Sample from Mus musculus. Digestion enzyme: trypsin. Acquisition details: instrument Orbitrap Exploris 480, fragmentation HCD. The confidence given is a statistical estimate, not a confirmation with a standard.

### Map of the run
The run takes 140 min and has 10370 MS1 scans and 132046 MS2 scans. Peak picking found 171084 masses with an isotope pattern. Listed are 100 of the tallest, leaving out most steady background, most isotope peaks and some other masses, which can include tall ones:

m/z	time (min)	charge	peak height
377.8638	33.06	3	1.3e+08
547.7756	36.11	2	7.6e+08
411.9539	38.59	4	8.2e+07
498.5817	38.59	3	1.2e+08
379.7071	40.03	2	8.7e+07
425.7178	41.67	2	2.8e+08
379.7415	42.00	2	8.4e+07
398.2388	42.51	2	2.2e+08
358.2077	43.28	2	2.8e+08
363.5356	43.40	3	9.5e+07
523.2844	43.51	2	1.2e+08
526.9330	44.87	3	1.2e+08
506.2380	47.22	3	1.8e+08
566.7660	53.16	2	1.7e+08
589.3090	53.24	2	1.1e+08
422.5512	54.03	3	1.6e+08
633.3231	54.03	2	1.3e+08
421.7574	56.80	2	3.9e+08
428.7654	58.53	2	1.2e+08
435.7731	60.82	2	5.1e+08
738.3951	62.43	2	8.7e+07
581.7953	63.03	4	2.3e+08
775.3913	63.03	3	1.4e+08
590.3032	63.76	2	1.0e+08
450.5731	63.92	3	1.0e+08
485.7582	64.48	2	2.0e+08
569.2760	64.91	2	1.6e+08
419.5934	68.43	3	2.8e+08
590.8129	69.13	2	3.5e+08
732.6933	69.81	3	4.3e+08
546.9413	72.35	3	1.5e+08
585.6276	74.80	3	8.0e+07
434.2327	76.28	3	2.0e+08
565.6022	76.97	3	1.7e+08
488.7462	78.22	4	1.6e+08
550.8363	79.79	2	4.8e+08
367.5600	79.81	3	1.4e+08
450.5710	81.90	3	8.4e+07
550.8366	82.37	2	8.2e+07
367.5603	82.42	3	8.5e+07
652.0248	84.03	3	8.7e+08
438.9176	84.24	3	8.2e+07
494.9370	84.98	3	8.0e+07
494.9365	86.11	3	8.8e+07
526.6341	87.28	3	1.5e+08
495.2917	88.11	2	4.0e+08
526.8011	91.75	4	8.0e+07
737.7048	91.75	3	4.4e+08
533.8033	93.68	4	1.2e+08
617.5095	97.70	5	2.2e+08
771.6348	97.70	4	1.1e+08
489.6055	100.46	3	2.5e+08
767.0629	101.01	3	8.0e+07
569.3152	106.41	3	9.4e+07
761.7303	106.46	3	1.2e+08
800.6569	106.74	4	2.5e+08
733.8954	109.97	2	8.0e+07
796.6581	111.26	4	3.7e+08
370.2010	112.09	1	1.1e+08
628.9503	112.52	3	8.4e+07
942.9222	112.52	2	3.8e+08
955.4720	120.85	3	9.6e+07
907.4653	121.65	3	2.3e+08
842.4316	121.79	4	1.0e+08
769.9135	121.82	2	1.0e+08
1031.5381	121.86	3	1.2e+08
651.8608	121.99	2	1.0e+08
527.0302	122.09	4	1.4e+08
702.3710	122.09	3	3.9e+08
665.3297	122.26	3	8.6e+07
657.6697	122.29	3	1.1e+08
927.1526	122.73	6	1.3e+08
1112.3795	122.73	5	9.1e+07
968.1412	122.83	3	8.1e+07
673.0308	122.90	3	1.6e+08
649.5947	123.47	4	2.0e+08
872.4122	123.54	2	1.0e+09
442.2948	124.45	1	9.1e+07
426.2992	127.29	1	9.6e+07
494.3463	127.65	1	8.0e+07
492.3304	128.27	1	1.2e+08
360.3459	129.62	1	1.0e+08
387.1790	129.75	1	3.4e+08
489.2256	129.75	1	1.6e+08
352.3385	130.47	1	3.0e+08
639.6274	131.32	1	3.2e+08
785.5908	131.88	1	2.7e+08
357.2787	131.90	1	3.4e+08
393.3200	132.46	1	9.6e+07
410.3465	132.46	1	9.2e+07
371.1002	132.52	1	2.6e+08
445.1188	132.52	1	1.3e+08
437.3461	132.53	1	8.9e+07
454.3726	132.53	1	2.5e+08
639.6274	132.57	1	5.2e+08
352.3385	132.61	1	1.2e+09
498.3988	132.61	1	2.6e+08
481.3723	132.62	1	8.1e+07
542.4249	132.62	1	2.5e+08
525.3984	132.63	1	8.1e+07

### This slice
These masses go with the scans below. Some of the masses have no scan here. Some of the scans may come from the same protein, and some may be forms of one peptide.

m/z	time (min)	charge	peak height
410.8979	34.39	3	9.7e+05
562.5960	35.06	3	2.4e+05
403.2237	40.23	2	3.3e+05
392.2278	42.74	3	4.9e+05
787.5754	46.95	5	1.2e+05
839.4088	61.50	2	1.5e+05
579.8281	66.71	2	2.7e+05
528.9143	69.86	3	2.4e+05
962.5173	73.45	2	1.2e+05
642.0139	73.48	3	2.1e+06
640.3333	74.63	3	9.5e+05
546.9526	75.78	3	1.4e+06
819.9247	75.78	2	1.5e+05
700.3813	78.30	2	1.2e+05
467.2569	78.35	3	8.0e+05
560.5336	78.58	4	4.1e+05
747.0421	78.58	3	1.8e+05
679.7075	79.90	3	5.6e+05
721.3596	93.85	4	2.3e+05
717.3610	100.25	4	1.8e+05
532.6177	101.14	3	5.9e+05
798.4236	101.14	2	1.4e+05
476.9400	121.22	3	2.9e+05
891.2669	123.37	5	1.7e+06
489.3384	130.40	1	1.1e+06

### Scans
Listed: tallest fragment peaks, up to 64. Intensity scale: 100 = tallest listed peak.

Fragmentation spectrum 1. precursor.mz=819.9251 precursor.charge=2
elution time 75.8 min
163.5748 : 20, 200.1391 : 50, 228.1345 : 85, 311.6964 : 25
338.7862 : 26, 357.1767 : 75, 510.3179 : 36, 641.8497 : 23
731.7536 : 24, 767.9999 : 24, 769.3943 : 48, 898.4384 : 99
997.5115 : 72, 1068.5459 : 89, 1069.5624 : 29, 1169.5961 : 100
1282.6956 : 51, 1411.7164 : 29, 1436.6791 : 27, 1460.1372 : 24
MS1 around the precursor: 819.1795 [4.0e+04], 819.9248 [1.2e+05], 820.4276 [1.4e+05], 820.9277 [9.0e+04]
Best match: NLELTAVEGSDVHVR
Match probability: 99%
From: Enoyl-[acyl-carrier-protein] reductase, mitochondrial (Mecr, Q9DCS3)
Fragment assignments: 510.3179 is y4 | 769.3943 is y7 +GSD | 898.4384 is y8 +E | 997.5115 is y9 +V | 1068.5459 is y10 +A | 1169.5961 is y11 +T | 1282.6956 is y12 +L | 641.8497 is y12²⁺ | 1411.7164 is y13 +E | 228.1345 is b2 +NL | 357.1767 is b3 +E | 200.1391 is a2

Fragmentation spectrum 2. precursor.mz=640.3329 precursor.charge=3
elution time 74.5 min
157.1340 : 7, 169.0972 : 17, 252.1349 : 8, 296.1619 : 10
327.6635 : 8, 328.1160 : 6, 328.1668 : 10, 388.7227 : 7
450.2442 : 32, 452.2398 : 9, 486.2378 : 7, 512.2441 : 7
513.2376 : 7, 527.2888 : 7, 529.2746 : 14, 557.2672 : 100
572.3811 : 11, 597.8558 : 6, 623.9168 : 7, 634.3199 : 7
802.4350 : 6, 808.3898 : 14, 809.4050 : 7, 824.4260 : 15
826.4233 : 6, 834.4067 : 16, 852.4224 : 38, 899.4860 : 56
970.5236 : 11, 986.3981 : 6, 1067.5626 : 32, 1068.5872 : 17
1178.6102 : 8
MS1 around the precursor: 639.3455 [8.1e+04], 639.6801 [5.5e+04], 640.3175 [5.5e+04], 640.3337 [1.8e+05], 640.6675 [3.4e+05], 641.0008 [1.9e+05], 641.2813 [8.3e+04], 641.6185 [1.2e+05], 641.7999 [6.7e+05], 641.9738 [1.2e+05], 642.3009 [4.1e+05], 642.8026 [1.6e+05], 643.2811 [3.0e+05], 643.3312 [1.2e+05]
Best match: REEAAPPTPAPDDLAQLK
Match probability: 90%
From: Protein LYRIC (Mtdh, Q80WJ7)
Fragment assignments: 572.3811 is y5 | 802.4350 is y7 +DD | 899.4860 is y8 +P | 450.2442 is y8²⁺ | 970.5236 is y9 +A | 1067.5626 is y10 +P | 486.2378 is b4 | 557.2672 is b5 +A | 327.6635 is b6²⁺ +P | 852.4224 is b8 +PT | 834.4067 is b8-H2O | 529.2746 is a5 | 824.4260 is a8 | 634.3199 is precursor-H2O³⁺ | 169.0972 is int AP | 296.1619 is int PPT | 328.1160 is int PDD

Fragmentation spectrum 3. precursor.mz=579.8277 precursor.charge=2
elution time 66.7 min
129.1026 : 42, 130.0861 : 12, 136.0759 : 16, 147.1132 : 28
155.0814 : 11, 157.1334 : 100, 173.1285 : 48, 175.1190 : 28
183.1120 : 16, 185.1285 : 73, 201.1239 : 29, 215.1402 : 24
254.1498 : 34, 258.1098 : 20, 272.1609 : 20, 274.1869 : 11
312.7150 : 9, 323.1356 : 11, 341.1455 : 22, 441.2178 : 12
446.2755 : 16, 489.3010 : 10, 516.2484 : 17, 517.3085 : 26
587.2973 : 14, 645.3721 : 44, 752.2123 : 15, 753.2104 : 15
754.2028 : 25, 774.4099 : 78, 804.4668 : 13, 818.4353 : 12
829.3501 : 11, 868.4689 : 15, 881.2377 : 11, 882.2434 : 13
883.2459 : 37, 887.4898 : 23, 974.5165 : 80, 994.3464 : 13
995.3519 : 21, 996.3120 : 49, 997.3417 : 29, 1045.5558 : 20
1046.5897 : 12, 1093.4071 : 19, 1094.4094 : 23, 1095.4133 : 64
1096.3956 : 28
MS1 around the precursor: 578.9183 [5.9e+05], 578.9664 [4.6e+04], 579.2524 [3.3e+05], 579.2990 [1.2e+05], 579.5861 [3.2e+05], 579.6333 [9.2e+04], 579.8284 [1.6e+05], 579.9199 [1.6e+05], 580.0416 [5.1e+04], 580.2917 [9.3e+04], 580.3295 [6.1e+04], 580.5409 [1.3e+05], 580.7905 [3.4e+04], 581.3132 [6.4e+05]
Best match: LASIEQATGIR
Match probability: 99%
From: Methionine synthase (Mtr, A6H5Y3)
Fragment assignments: 175.1190 is y1 +R | 446.2755 is y4 +TGI | 517.3085 is y5 +A | 645.3721 is y6 +Q | 774.4099 is y7 +E | 887.4898 is y8 +I | 974.5165 is y9 +S | 1045.5558 is y10 +A | 185.1285 is b2 +LA | 272.1609 is b3 +S | 254.1498 is b3-H2O | 157.1334 is a2 | 173.1285 is int SI-CO | 183.1120 is int SI-H2O | 201.1239 is int SI | 258.1098 is int EQ

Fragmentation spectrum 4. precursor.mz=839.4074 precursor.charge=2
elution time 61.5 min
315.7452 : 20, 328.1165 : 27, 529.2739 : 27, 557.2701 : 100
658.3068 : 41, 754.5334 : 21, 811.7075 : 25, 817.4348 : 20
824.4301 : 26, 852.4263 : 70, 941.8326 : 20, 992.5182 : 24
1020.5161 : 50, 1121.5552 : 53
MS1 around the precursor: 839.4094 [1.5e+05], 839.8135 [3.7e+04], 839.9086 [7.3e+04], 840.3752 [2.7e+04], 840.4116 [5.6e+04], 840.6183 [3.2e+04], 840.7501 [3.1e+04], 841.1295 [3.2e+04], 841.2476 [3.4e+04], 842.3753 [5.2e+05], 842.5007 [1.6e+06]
Relative to scan 2, this peptide measures about 241.18 Da lighter. The peaks in common include scan 2's b5 and b8. Moved by the same mass: that scan's y8 to 658.3068 (y6 here).
Best match: REEAAPPTPAPDDLAQ
Match probability: 60%
From: Protein LYRIC (Mtdh, Q80WJ7), if the peptide is right
Fragment assignments: 658.3068 is y6 | 1121.5552 is y11 | 557.2701 is b5 | 852.4263 is b8 +PPT | 1020.5161 is b10 +PA | 529.2739 is a5 | 824.4301 is a8 | 992.5182 is a10 | 328.1165 is int PDD

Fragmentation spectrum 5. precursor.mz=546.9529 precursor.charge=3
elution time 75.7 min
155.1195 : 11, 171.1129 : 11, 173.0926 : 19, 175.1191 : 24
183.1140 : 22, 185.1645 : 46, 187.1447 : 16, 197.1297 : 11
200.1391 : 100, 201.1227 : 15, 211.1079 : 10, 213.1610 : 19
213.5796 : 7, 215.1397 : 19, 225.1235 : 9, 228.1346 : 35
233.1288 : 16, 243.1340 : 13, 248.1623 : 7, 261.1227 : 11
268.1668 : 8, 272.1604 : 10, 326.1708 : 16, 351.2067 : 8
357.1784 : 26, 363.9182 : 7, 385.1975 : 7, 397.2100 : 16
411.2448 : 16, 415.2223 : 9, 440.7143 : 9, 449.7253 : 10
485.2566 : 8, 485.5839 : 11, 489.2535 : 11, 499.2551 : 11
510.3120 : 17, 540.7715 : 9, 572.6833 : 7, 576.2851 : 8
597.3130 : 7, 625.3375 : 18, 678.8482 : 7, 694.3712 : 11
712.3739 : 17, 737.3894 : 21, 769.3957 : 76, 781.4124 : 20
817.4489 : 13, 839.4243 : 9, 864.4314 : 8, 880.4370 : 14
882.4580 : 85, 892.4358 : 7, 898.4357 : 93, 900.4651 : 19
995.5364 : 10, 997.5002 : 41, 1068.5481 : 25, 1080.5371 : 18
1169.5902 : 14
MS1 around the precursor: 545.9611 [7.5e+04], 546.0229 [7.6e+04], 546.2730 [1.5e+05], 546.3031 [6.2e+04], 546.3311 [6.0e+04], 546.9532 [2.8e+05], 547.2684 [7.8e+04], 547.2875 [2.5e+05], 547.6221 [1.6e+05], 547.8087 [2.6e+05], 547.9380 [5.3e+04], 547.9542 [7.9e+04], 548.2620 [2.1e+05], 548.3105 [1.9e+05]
The same neutral mass as scan 1, in a different charge state and at about the same time. The peaks in common include that scan's b2, b3, y4, y7, y8, y9, y10 and y11.
Best match: NLELTAVEGSDVHVR
Match probability: 99%
From: Enoyl-[acyl-carrier-protein] reductase, mitochondrial (Mecr, Q9DCS3)
Fragment assignments: 175.1191 is y1 +R | 411.2448 is y3 +HV | 510.3120 is y4 +V | 625.3375 is y5 +D | 712.3739 is y6 +S | 769.3957 is y7 +G | 385.1975 is y7²⁺ | 898.4357 is y8 +E | 449.7253 is y8²⁺ | 997.5002 is y9 +V | 499.2551 is y9²⁺ | 1068.5481 is y10 +A | 1169.5902 is y11 +T | 228.1346 is b2 +NL | 357.1784 is b3 +E | 694.3712 is y6-H2O | 880.4370 is y8-H2O | 440.7143 is y8-H2O²⁺ | 576.2851 is y11-H2O²⁺ | 211.1079 is b2-NH3 | 200.1391 is a2 | 171.1129 is int AV | 173.0926 is int TA | 187.1447 is int LT-CO | 197.1297 is int LT-H2O | 215.1397 is int LT | 225.1235 is int LE-H2O | 243.1340 is int LE | 272.1604 is int TAV

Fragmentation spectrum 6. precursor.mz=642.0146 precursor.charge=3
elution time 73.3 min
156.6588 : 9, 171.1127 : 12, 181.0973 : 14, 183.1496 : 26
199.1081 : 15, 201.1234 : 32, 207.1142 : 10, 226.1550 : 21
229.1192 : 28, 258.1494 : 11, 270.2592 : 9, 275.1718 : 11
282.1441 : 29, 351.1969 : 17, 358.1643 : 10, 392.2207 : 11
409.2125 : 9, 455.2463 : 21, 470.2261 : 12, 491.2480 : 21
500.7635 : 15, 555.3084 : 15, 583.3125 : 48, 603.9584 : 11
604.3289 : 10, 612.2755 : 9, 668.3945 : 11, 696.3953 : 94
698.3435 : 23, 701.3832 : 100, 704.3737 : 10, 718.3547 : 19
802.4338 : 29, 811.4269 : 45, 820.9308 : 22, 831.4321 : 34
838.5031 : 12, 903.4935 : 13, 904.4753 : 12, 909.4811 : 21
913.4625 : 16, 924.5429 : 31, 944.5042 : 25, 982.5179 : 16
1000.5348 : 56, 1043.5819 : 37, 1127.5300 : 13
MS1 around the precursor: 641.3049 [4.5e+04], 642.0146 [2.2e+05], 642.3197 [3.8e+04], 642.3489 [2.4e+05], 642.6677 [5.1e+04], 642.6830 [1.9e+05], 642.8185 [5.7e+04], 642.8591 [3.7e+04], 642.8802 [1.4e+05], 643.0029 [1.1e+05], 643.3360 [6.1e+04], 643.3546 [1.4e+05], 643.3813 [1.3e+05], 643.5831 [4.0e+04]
Best match: VEPKDEILPTTPISEQK
Match probability: 99%
From: Small ribosomal subunit protein uS3 (Rps3, P62908)
Fragment assignments: 275.1718 is y2 +QK | 491.2480 is y4 +SE | 604.3289 is y5 +I | 701.3832 is y6 +P | 351.1969 is y6²⁺ | 802.4338 is y7 +T | 903.4935 is y8 +T | 1000.5348 is y9 +P | 500.7635 is y9²⁺ | 229.1192 is b2 +VE | 698.3435 is b6 | 811.4269 is b7 +I | 258.1494 is y2-NH3 | 982.5179 is y9-H2O | 904.4753 is y16-NH3²⁺ | 201.1234 is a2 | 171.1127 is int PT-CO | 181.0973 is int PT-H2O | 199.1081 is int PT | 226.1550 is int PK | 358.1643 is int DEI | 470.2261 is int EPKD | 583.3125 is int PKDEI | 696.3953 is int PKDEIL

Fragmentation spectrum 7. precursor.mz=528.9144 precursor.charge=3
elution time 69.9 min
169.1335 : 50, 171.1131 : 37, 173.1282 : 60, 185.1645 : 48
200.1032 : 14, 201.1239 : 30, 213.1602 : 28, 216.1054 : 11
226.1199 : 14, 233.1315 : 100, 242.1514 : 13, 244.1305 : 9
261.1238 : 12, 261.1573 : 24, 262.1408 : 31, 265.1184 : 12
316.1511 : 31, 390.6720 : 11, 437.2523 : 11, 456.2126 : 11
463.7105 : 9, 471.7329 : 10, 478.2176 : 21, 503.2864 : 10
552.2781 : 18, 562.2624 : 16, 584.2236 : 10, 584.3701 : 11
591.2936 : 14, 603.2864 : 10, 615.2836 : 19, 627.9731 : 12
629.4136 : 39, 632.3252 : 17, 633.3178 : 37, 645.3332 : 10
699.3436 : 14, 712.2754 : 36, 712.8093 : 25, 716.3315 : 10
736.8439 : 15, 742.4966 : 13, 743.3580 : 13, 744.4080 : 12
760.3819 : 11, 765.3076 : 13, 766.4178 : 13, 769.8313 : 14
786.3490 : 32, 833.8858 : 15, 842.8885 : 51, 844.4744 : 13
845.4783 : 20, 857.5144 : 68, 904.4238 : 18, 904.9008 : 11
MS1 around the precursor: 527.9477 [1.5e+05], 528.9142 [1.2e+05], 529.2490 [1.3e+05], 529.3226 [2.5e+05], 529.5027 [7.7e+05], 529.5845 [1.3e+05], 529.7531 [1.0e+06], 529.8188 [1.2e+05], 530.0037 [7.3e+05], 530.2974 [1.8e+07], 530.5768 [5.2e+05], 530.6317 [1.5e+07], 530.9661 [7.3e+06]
Best match: DEMHAQLQELENK
Match probability: 90%
From: SUN domain-containing protein 2 (Sun2, Q8BJS4)
Fragment assignments: 261.1573 is y2 +NK | 503.2864 is y4 +LE | 632.3252 is y5 +E | 760.3819 is y6 +Q | 584.2236 is b5 | 712.2754 is b6 +Q | 244.1305 is y2-NH3 | 743.3580 is y6-NH3

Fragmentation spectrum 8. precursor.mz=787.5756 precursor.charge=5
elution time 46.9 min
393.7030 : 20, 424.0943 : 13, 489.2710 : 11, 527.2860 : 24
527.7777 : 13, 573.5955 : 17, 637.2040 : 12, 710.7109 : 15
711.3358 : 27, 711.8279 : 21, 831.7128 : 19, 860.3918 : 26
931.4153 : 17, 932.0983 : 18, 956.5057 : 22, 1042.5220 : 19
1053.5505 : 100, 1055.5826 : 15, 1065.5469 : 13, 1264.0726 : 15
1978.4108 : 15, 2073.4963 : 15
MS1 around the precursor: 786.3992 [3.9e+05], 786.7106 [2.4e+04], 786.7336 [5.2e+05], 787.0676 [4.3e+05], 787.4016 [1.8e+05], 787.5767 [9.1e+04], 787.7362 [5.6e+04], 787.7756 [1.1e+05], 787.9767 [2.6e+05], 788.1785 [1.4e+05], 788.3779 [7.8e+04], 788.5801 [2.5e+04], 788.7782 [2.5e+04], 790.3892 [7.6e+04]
Best match: HEPLQPSAHHSAEPAEAGKAETSESSGSAPAVPEASASPK
Match probability: 60%
From: Methyl-CpG-binding protein 2 (Mecp2, Q9Z2D6), if the peptide is right
Fragment assignments: 489.2710 is y5 | 393.7030 is y8²⁺ +PEA | 956.5057 is y10 +AV | 1053.5505 is y11 +P | 527.2860 is y11²⁺ | 711.3358 is b13²⁺ | 573.5955 is b16³⁺ +PAE | 860.3918 is b25³⁺

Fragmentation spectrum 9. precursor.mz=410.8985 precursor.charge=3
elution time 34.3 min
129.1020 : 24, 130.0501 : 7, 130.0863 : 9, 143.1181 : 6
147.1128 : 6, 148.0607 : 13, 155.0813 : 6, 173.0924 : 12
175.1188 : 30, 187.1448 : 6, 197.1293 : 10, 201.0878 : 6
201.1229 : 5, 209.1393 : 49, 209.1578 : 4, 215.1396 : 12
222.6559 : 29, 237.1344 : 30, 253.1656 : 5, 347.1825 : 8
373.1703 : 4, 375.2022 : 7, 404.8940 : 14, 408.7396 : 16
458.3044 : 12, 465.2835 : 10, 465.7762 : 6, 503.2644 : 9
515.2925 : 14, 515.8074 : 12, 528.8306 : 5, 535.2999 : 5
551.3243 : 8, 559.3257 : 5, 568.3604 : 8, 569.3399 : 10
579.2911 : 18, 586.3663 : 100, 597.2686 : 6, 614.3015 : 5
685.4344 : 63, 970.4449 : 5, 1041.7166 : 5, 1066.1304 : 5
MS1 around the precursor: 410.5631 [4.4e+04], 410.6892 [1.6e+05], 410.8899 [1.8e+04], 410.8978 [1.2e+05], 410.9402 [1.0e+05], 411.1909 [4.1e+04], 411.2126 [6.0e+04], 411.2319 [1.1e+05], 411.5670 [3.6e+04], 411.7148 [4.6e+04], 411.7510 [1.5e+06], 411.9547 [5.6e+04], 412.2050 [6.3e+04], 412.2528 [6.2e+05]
Best match: EATLKEDLRR
Match probability: 99%
From: SUN domain-containing protein 2 (Sun2, Q8BJS4)
Fragment assignments: 175.1188 is y1 +R | 222.6559 is y3²⁺ +LR | 559.3257 is y4 +D | 408.7396 is y6²⁺ +KE | 465.2835 is y7²⁺ +L | 515.8074 is y8²⁺ +T | 551.3243 is y9²⁺ +A | 201.0878 is b2 +EA | 173.0924 is a2 | 404.8940 is precursor-H2O³⁺ | 373.1703 is int KED

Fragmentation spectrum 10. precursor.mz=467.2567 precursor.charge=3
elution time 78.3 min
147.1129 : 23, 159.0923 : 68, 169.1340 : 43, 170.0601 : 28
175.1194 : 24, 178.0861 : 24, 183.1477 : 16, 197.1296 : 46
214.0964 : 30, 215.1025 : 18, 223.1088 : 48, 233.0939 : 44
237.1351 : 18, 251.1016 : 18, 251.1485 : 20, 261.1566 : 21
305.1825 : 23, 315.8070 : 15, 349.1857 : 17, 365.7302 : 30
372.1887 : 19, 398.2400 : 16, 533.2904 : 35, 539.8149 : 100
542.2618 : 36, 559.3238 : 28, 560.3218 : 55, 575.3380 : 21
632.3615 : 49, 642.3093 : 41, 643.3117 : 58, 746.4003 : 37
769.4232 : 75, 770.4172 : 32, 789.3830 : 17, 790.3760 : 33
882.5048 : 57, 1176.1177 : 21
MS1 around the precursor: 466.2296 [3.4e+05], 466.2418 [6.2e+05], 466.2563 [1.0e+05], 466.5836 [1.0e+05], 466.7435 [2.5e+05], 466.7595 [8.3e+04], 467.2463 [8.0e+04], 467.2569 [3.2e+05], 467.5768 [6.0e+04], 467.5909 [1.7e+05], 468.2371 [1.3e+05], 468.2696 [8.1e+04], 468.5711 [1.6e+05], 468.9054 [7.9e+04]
Best match: YSAPVIHVLDASK
Match probability: 99%
From: Methionine synthase (Mtr, A6H5Y3)
Fragment assignments: 147.1129 is y1 +K | 305.1825 is y3 +AS | 533.2904 is y5 +LD | 632.3615 is y6 +V | 769.4232 is y7 +H | 882.5048 is y8 +I | 539.8149 is y10²⁺ +PV | 575.3380 is y11²⁺ +A | 251.1016 is b2 +YS | 233.0939 is b2-H2O | 223.1088 is a2

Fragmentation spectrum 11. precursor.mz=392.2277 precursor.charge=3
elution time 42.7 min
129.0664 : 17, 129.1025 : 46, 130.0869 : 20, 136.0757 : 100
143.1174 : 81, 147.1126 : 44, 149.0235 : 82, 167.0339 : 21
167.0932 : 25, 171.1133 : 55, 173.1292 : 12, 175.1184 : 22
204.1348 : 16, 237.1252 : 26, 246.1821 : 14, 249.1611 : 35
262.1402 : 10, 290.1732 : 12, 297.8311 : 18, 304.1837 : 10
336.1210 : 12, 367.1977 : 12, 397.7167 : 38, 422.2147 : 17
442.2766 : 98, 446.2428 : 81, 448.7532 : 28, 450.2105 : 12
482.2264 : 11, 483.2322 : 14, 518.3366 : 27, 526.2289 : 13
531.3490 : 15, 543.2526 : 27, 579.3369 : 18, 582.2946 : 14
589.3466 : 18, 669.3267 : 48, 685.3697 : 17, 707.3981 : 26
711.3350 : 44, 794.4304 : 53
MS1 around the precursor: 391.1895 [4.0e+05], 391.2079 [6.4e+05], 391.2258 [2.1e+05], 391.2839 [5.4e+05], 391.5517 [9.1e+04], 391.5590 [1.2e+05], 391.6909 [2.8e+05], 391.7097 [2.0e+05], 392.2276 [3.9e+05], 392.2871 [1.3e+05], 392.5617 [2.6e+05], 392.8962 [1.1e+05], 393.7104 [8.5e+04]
Best match: AVIPSGAHPVAR
Match probability: 99%
From: EKC/KEOPS complex subunit Lage3 (Lage3, Q9CR70)
Fragment assignments: 175.1184 is y1 +R | 442.2766 is y4 +PVA | 579.3369 is y5 +H | 290.1732 is y5²⁺ | 707.3981 is y7 +GA | 794.4304 is y8 +S | 397.7167 is y8²⁺ | 446.2428 is y9²⁺ +P | 297.8311 is y9³⁺ | 171.1133 is b2 +AV | 367.1977 is b8²⁺ | 143.1174 is a2 | 450.2105 is int PSGAH

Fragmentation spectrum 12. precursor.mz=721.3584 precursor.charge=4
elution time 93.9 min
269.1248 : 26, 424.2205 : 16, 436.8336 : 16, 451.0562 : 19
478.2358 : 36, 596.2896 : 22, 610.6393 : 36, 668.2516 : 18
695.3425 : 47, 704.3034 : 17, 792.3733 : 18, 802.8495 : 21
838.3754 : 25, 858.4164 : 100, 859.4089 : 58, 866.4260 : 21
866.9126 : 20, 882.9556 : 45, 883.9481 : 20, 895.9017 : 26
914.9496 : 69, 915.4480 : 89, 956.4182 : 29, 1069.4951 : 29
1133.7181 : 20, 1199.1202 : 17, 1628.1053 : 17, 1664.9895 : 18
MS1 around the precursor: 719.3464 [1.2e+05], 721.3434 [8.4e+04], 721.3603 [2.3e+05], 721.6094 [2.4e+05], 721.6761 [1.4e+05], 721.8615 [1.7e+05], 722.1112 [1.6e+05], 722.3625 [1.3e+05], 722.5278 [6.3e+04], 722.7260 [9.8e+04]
Best match: SNASHVVYPVPGNLEEEEWVRPVM[Oxidation]K
Match probability: 90%
From: SWI/SNF complex subunit SMARCC2 (Smarcc2, Q6PDG5)
Fragment assignments: 866.4260 is y14²⁺ | 914.9496 is y15²⁺ +P | 596.2896 is b6 | 695.3425 is b7 +V | 858.4164 is b8 +Y | 478.2358 is b9²⁺ +P | 1069.4951 is b19²⁺ | 882.9556 is y15-CH4SO²⁺ | 269.1248 is int PGN | 915.4480 is y15²⁺ isotope

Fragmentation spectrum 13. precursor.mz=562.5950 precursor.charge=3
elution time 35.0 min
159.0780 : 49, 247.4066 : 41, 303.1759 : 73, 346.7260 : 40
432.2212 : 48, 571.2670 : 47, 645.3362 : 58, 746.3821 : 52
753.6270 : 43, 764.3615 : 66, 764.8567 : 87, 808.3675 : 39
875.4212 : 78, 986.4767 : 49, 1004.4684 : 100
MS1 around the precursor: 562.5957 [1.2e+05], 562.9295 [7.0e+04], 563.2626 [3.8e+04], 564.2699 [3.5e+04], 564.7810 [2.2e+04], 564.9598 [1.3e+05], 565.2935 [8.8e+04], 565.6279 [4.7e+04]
Best match: ASSLDAHEETGGVEQR
Match probability: 99%
From: Serine/threonine-protein phosphatase 4 regulatory subunit 1 (Ppp4r1, Q8K2V1)
Fragment assignments: 303.1759 is y2 +QR | 432.2212 is y3 +E | 645.3362 is y6 +GGV | 746.3821 is y7 +T | 875.4212 is y8 +E | 1004.4684 is y9 +E | 571.2670 is y10²⁺ +H | 764.3615 is y14²⁺ | 159.0780 is b2 +AS | 764.8567 is y14²⁺ isotope

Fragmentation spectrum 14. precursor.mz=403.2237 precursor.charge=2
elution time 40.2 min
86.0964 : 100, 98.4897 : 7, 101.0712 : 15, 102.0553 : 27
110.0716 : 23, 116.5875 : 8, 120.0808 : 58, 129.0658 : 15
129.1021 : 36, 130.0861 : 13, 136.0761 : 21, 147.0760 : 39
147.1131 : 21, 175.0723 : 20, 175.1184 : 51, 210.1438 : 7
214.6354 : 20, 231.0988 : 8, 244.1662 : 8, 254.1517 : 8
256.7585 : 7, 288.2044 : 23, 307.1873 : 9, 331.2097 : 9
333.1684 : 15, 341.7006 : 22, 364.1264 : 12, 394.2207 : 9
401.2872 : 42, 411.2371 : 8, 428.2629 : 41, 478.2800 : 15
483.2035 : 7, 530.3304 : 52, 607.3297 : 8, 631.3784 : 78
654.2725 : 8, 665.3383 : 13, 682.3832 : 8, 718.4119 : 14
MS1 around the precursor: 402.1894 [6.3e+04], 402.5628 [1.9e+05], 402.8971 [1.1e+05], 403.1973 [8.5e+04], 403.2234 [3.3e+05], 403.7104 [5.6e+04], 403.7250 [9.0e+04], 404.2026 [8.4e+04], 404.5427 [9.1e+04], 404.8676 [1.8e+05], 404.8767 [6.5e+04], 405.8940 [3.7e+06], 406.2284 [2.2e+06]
Best match: SSTELLR
Match probability: 99%
From: Enoyl-[acyl-carrier-protein] reductase, mitochondrial (Mecr, Q9DCS3)
Fragment assignments: 175.1184 is y1 +R | 288.2044 is y2 +L | 401.2872 is y3 +L | 530.3304 is y4 +E | 631.3784 is y5 +T | 718.4119 is y6 +S | 175.0723 is b2 +SS | 307.1873 is y5-H2O²⁺ | 147.0760 is a2 | 394.2207 is precursor-H2O²⁺ | 231.0988 is int TE | 86.0964 is L/I immonium | 102.0553 is E immonium

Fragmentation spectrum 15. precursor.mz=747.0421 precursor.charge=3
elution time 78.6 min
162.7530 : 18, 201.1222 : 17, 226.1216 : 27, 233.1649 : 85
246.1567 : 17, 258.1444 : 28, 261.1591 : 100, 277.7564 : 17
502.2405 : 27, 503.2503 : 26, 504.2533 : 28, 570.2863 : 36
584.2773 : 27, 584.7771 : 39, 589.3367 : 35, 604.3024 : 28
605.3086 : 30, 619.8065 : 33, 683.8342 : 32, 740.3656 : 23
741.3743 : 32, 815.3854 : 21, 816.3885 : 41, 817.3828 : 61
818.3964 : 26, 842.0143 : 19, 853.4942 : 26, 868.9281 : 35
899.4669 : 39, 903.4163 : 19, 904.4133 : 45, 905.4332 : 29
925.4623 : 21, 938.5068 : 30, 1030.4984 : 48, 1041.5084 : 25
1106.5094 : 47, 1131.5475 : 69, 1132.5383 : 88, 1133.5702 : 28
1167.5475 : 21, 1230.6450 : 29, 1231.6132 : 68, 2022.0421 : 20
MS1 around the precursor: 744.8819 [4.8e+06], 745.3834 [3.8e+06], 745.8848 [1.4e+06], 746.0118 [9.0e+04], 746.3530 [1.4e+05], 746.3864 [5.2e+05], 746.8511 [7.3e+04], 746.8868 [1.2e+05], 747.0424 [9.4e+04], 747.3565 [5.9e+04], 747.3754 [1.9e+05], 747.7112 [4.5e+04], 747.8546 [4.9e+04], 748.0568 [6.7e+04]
Best match: SGLLQRDEMHAQLQELENK
Match probability: 99%
From: SUN domain-containing protein 2 (Sun2, Q8BJS4)
Fragment assignments: 261.1591 is y2 +NK | 605.3086 is y10²⁺ | 258.1444 is b3 +SGL | 899.4669 is b8 | 1030.4984 is b9 +M | 1167.5475 is b10 +H | 584.2773 is b10²⁺ | 619.8065 is b11²⁺ +A | 683.8342 is b12²⁺ +Q | 740.3656 is b13²⁺ +L | 868.9281 is b15²⁺ +QE | 925.4623 is b16²⁺ +L | 741.3743 is precursor-NH3³⁺ | 584.7771 is b10²⁺ isotope

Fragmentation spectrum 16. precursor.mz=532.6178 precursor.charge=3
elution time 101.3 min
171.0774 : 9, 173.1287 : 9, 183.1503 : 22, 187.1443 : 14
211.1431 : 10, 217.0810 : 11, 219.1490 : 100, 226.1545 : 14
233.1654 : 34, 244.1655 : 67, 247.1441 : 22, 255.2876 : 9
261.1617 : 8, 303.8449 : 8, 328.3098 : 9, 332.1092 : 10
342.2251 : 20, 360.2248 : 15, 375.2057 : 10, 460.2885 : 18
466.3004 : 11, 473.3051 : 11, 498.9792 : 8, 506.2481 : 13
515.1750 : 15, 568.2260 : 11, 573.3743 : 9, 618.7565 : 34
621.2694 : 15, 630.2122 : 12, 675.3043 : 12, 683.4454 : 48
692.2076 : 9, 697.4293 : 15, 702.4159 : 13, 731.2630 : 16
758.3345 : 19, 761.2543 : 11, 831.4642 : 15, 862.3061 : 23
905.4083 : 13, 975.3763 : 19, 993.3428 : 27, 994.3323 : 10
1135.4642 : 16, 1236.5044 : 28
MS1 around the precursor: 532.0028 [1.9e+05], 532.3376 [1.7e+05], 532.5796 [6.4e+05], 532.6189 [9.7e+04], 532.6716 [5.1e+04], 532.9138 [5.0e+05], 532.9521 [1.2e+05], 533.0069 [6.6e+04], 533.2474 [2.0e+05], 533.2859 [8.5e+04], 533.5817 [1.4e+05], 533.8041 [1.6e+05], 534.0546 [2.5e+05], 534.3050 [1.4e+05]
Best match: DTVAHIQEELATLR
Match probability: 90%
From: SUN domain-containing protein 2 (Sun2, Q8BJS4)
Fragment assignments: 460.2885 is y4 | 573.3743 is y5 +L | 702.4159 is y6 +E | 831.4642 is y7 +E | 217.0810 is b2 +DT

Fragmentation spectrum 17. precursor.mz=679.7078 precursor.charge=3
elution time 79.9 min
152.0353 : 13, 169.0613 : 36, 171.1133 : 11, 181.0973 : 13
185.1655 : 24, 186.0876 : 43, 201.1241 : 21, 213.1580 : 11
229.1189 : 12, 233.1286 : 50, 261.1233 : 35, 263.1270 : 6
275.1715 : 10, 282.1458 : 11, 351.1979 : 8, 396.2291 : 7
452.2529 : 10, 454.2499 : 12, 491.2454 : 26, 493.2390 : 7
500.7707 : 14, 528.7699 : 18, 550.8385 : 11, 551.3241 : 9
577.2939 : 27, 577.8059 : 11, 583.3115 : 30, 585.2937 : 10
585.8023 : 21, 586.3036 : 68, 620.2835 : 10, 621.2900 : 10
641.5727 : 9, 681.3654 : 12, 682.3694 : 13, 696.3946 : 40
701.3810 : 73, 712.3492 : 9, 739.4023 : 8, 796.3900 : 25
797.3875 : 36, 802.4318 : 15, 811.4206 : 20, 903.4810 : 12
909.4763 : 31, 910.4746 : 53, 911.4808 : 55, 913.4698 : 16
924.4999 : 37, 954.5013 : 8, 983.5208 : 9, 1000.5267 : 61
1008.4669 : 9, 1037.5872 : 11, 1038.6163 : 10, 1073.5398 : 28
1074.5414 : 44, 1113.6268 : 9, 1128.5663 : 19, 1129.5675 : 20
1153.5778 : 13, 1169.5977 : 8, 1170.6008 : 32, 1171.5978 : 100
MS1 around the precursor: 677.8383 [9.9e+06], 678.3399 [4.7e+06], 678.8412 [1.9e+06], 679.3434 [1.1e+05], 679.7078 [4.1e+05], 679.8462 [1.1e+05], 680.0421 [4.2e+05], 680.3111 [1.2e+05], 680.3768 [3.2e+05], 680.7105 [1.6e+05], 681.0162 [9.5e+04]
Compared with scan 6, this peptide measures about 113.08 Da heavier. The peaks in common include that scan's y2, y4, y6, y6²⁺, y7, y8, y9 and y9²⁺. Moved by the same mass: scan 6's b6 to 811.4206 (b7 here), b7 to 924.4999 (b8 here).
Best match: IVEPKDEILPTTPISEQK
Match probability: 99%
From: Small ribosomal subunit protein uS3 (Rps3, P62908)
Fragment assignments: 275.1715 is y2 +QK | 491.2454 is y4 +SE | 701.3810 is y6 +PI | 351.1979 is y6²⁺ | 802.4318 is y7 +T | 903.4810 is y8 +T | 1000.5267 is y9 +P | 500.7707 is y9²⁺ | 1113.6268 is y10 +L | 213.1580 is b2 +IV | 682.3694 is b6 | 811.4206 is b7 +E | 924.4999 is b8 +I | 1037.5872 is b9 +L | 983.5208 is y9-NH3 | 454.2499 is b8-NH3²⁺ | 185.1655 is a2 | 583.3115 is int PKDEI | 696.3946 is int PKDEIL

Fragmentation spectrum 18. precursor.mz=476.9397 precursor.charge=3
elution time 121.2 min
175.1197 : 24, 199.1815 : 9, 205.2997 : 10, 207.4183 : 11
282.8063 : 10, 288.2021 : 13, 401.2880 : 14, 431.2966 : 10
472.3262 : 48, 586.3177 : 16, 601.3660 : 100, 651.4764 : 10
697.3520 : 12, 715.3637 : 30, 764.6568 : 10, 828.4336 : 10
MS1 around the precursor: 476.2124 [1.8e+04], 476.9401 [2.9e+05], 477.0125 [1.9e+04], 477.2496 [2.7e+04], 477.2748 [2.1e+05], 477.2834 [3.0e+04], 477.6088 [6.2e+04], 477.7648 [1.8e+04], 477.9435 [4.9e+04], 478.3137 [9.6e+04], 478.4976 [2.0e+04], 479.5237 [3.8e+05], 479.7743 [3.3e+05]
Best match: KTLQDEIEAILR
Match probability: 99%
From: Methionine synthase (Mtr, A6H5Y3)
Fragment assignments: 175.1197 is y1 +R | 288.2021 is y2 +L | 401.2880 is y3 +I | 472.3262 is y4 +A | 601.3660 is y5 +E | 586.3177 is b5 | 715.3637 is b6 +E | 828.4336 is b7 +I | 697.3520 is b6-H2O

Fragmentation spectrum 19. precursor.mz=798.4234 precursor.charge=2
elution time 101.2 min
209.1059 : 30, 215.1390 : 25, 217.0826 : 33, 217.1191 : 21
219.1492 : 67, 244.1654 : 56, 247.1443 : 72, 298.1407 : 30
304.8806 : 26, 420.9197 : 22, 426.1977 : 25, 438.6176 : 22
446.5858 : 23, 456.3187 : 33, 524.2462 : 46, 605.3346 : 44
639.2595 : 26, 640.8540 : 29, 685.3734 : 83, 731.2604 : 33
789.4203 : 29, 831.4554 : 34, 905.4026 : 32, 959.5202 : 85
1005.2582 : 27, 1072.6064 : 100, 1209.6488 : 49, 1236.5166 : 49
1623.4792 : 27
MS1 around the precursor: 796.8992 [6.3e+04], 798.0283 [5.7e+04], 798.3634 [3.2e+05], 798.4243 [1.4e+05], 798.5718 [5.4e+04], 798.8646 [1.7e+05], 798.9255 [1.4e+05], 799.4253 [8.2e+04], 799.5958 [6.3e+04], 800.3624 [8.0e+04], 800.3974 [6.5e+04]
Best match: DTVAHIQEELATLR
Match probability: 90%
From: SUN domain-containing protein 2 (Sun2, Q8BJS4)
Fragment assignments: 831.4554 is y7 | 959.5202 is y8 +Q | 1072.6064 is y9 +I | 1209.6488 is y10 +H | 605.3346 is y10²⁺ | 640.8540 is y11²⁺ +A | 217.0826 is b2 +DT | 524.2462 is b5 +VAH | 298.1407 is b3-H2O | 789.4203 is precursor-H2O²⁺ | 209.1059 is int AH | 215.1390 is int TL

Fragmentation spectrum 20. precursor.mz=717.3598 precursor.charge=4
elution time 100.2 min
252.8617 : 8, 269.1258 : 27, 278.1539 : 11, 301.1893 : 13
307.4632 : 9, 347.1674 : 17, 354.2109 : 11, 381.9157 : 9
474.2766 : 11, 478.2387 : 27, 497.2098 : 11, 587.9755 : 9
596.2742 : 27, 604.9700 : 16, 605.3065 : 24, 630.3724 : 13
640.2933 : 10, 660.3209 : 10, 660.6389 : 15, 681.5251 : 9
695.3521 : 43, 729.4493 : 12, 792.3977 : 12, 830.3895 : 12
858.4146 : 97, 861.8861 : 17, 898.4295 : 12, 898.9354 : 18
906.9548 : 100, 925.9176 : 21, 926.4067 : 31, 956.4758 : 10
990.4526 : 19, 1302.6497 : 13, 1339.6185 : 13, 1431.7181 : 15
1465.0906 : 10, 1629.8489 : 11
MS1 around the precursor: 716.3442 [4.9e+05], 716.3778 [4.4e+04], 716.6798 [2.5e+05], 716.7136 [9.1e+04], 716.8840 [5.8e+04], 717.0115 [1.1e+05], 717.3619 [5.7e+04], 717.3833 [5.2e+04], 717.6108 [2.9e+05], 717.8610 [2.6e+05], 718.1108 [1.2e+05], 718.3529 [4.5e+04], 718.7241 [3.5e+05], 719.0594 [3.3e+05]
Compared with scan 12, the neutral mass is about 15.99 Da lighter. Recurring here: scan 12's b7, b8 and b9²⁺. Shifted by that mass, divided by the ion's charge: scan 12's y15²⁺ to 906.9548.
Best match: SNASHVVYPVPGNLEEEEWVRPVMK
Match probability: 99%
From: SWI/SNF complex subunit SMARCC2 (Smarcc2, Q6PDG5)
Fragment assignments: 278.1539 is y2 +MK | 474.2766 is y4 +PV | 630.3724 is y5 +R | 729.4493 is y6 +V | 1302.6497 is y10 | 1431.7181 is y11 +E | 906.9548 is y15²⁺ | 604.9700 is y15³⁺ | 956.4758 is y16²⁺ +V | 497.2098 is b5 | 596.2742 is b6 +V | 695.3521 is b7 +V | 858.4146 is b8 +Y | 478.2387 is b9²⁺ +P | 898.4295 is y15-NH3²⁺ | 269.1258 is int PGN | 640.2933 is int PGNLEE | 605.3065 is y15³⁺ isotope | 898.9354 is y15-NH3²⁺ isotope

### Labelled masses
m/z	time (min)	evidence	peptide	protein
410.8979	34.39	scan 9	EATLKEDLRR	Sun2
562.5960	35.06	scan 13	ASSLDAHEETGGVEQR	Ppp4r1
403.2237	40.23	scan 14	SSTELLR	Mecr
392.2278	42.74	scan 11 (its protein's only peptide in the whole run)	AVIPSGAHPVAR	Lage3 (rests on one peptide)
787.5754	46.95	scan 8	HEPLQPSAHHSAEPAEAGKAETSESSGSAPAVPEASASPK (uncertain)	Mecp2, if the peptide is right
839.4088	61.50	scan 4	REEAAPPTPAPDDLAQ (uncertain)	Mtdh, if the peptide is right
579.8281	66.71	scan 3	LASIEQATGIR	Mtr
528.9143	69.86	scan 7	DEMHAQLQELENK	Sun2
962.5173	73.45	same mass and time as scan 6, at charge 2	VEPKDEILPTTPISEQK	Rps3
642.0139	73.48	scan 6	VEPKDEILPTTPISEQK	Rps3
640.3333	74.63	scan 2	REEAAPPTPAPDDLAQLK	Mtdh
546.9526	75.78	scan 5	NLELTAVEGSDVHVR	Mecr
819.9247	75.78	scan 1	NLELTAVEGSDVHVR	Mecr
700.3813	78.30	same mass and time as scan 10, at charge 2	YSAPVIHVLDASK	Mtr
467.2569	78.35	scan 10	YSAPVIHVLDASK	Mtr
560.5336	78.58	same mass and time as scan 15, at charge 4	SGLLQRDEMHAQLQELENK	Sun2
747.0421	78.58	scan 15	SGLLQRDEMHAQLQELENK	Sun2
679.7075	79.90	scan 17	IVEPKDEILPTTPISEQK	Rps3
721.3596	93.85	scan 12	SNASHVVYPVPGNLEEEEWVRPVM[Oxidation]K	Smarcc2
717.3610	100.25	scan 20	SNASHVVYPVPGNLEEEEWVRPVMK	Smarcc2
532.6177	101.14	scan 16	DTVAHIQEELATLR	Sun2
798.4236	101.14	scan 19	DTVAHIQEELATLR	Sun2
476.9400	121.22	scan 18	KTLQDEIEAILR	Mtr
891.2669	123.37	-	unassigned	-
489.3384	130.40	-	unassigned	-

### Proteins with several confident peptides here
- Scans 1, 5 and 14: 2 peptides of Enoyl-[acyl-carrier-protein] reductase, mitochondrial (Mecr, Q9DCS3). These scans cover residues 62-76 and 268-274 of its 373 residues.
- Scans 3, 10 and 18: 3 peptides of Methionine synthase (Mtr, A6H5Y3). These scans cover residues 3-14, 864-876 and 1180-1190 of its 1253 residues.
- Scans 6 and 17: 2 peptides of Small ribosomal subunit protein uS3 (Rps3, P62908). These scans cover residues 210-227 of its 243 residues.
- Scans 7, 9, 15, 16 and 19: 4 peptides of SUN domain-containing protein 2 (Sun2, Q8BJS4). These scans cover residues 354-377 and 487-505 of its 731 residues.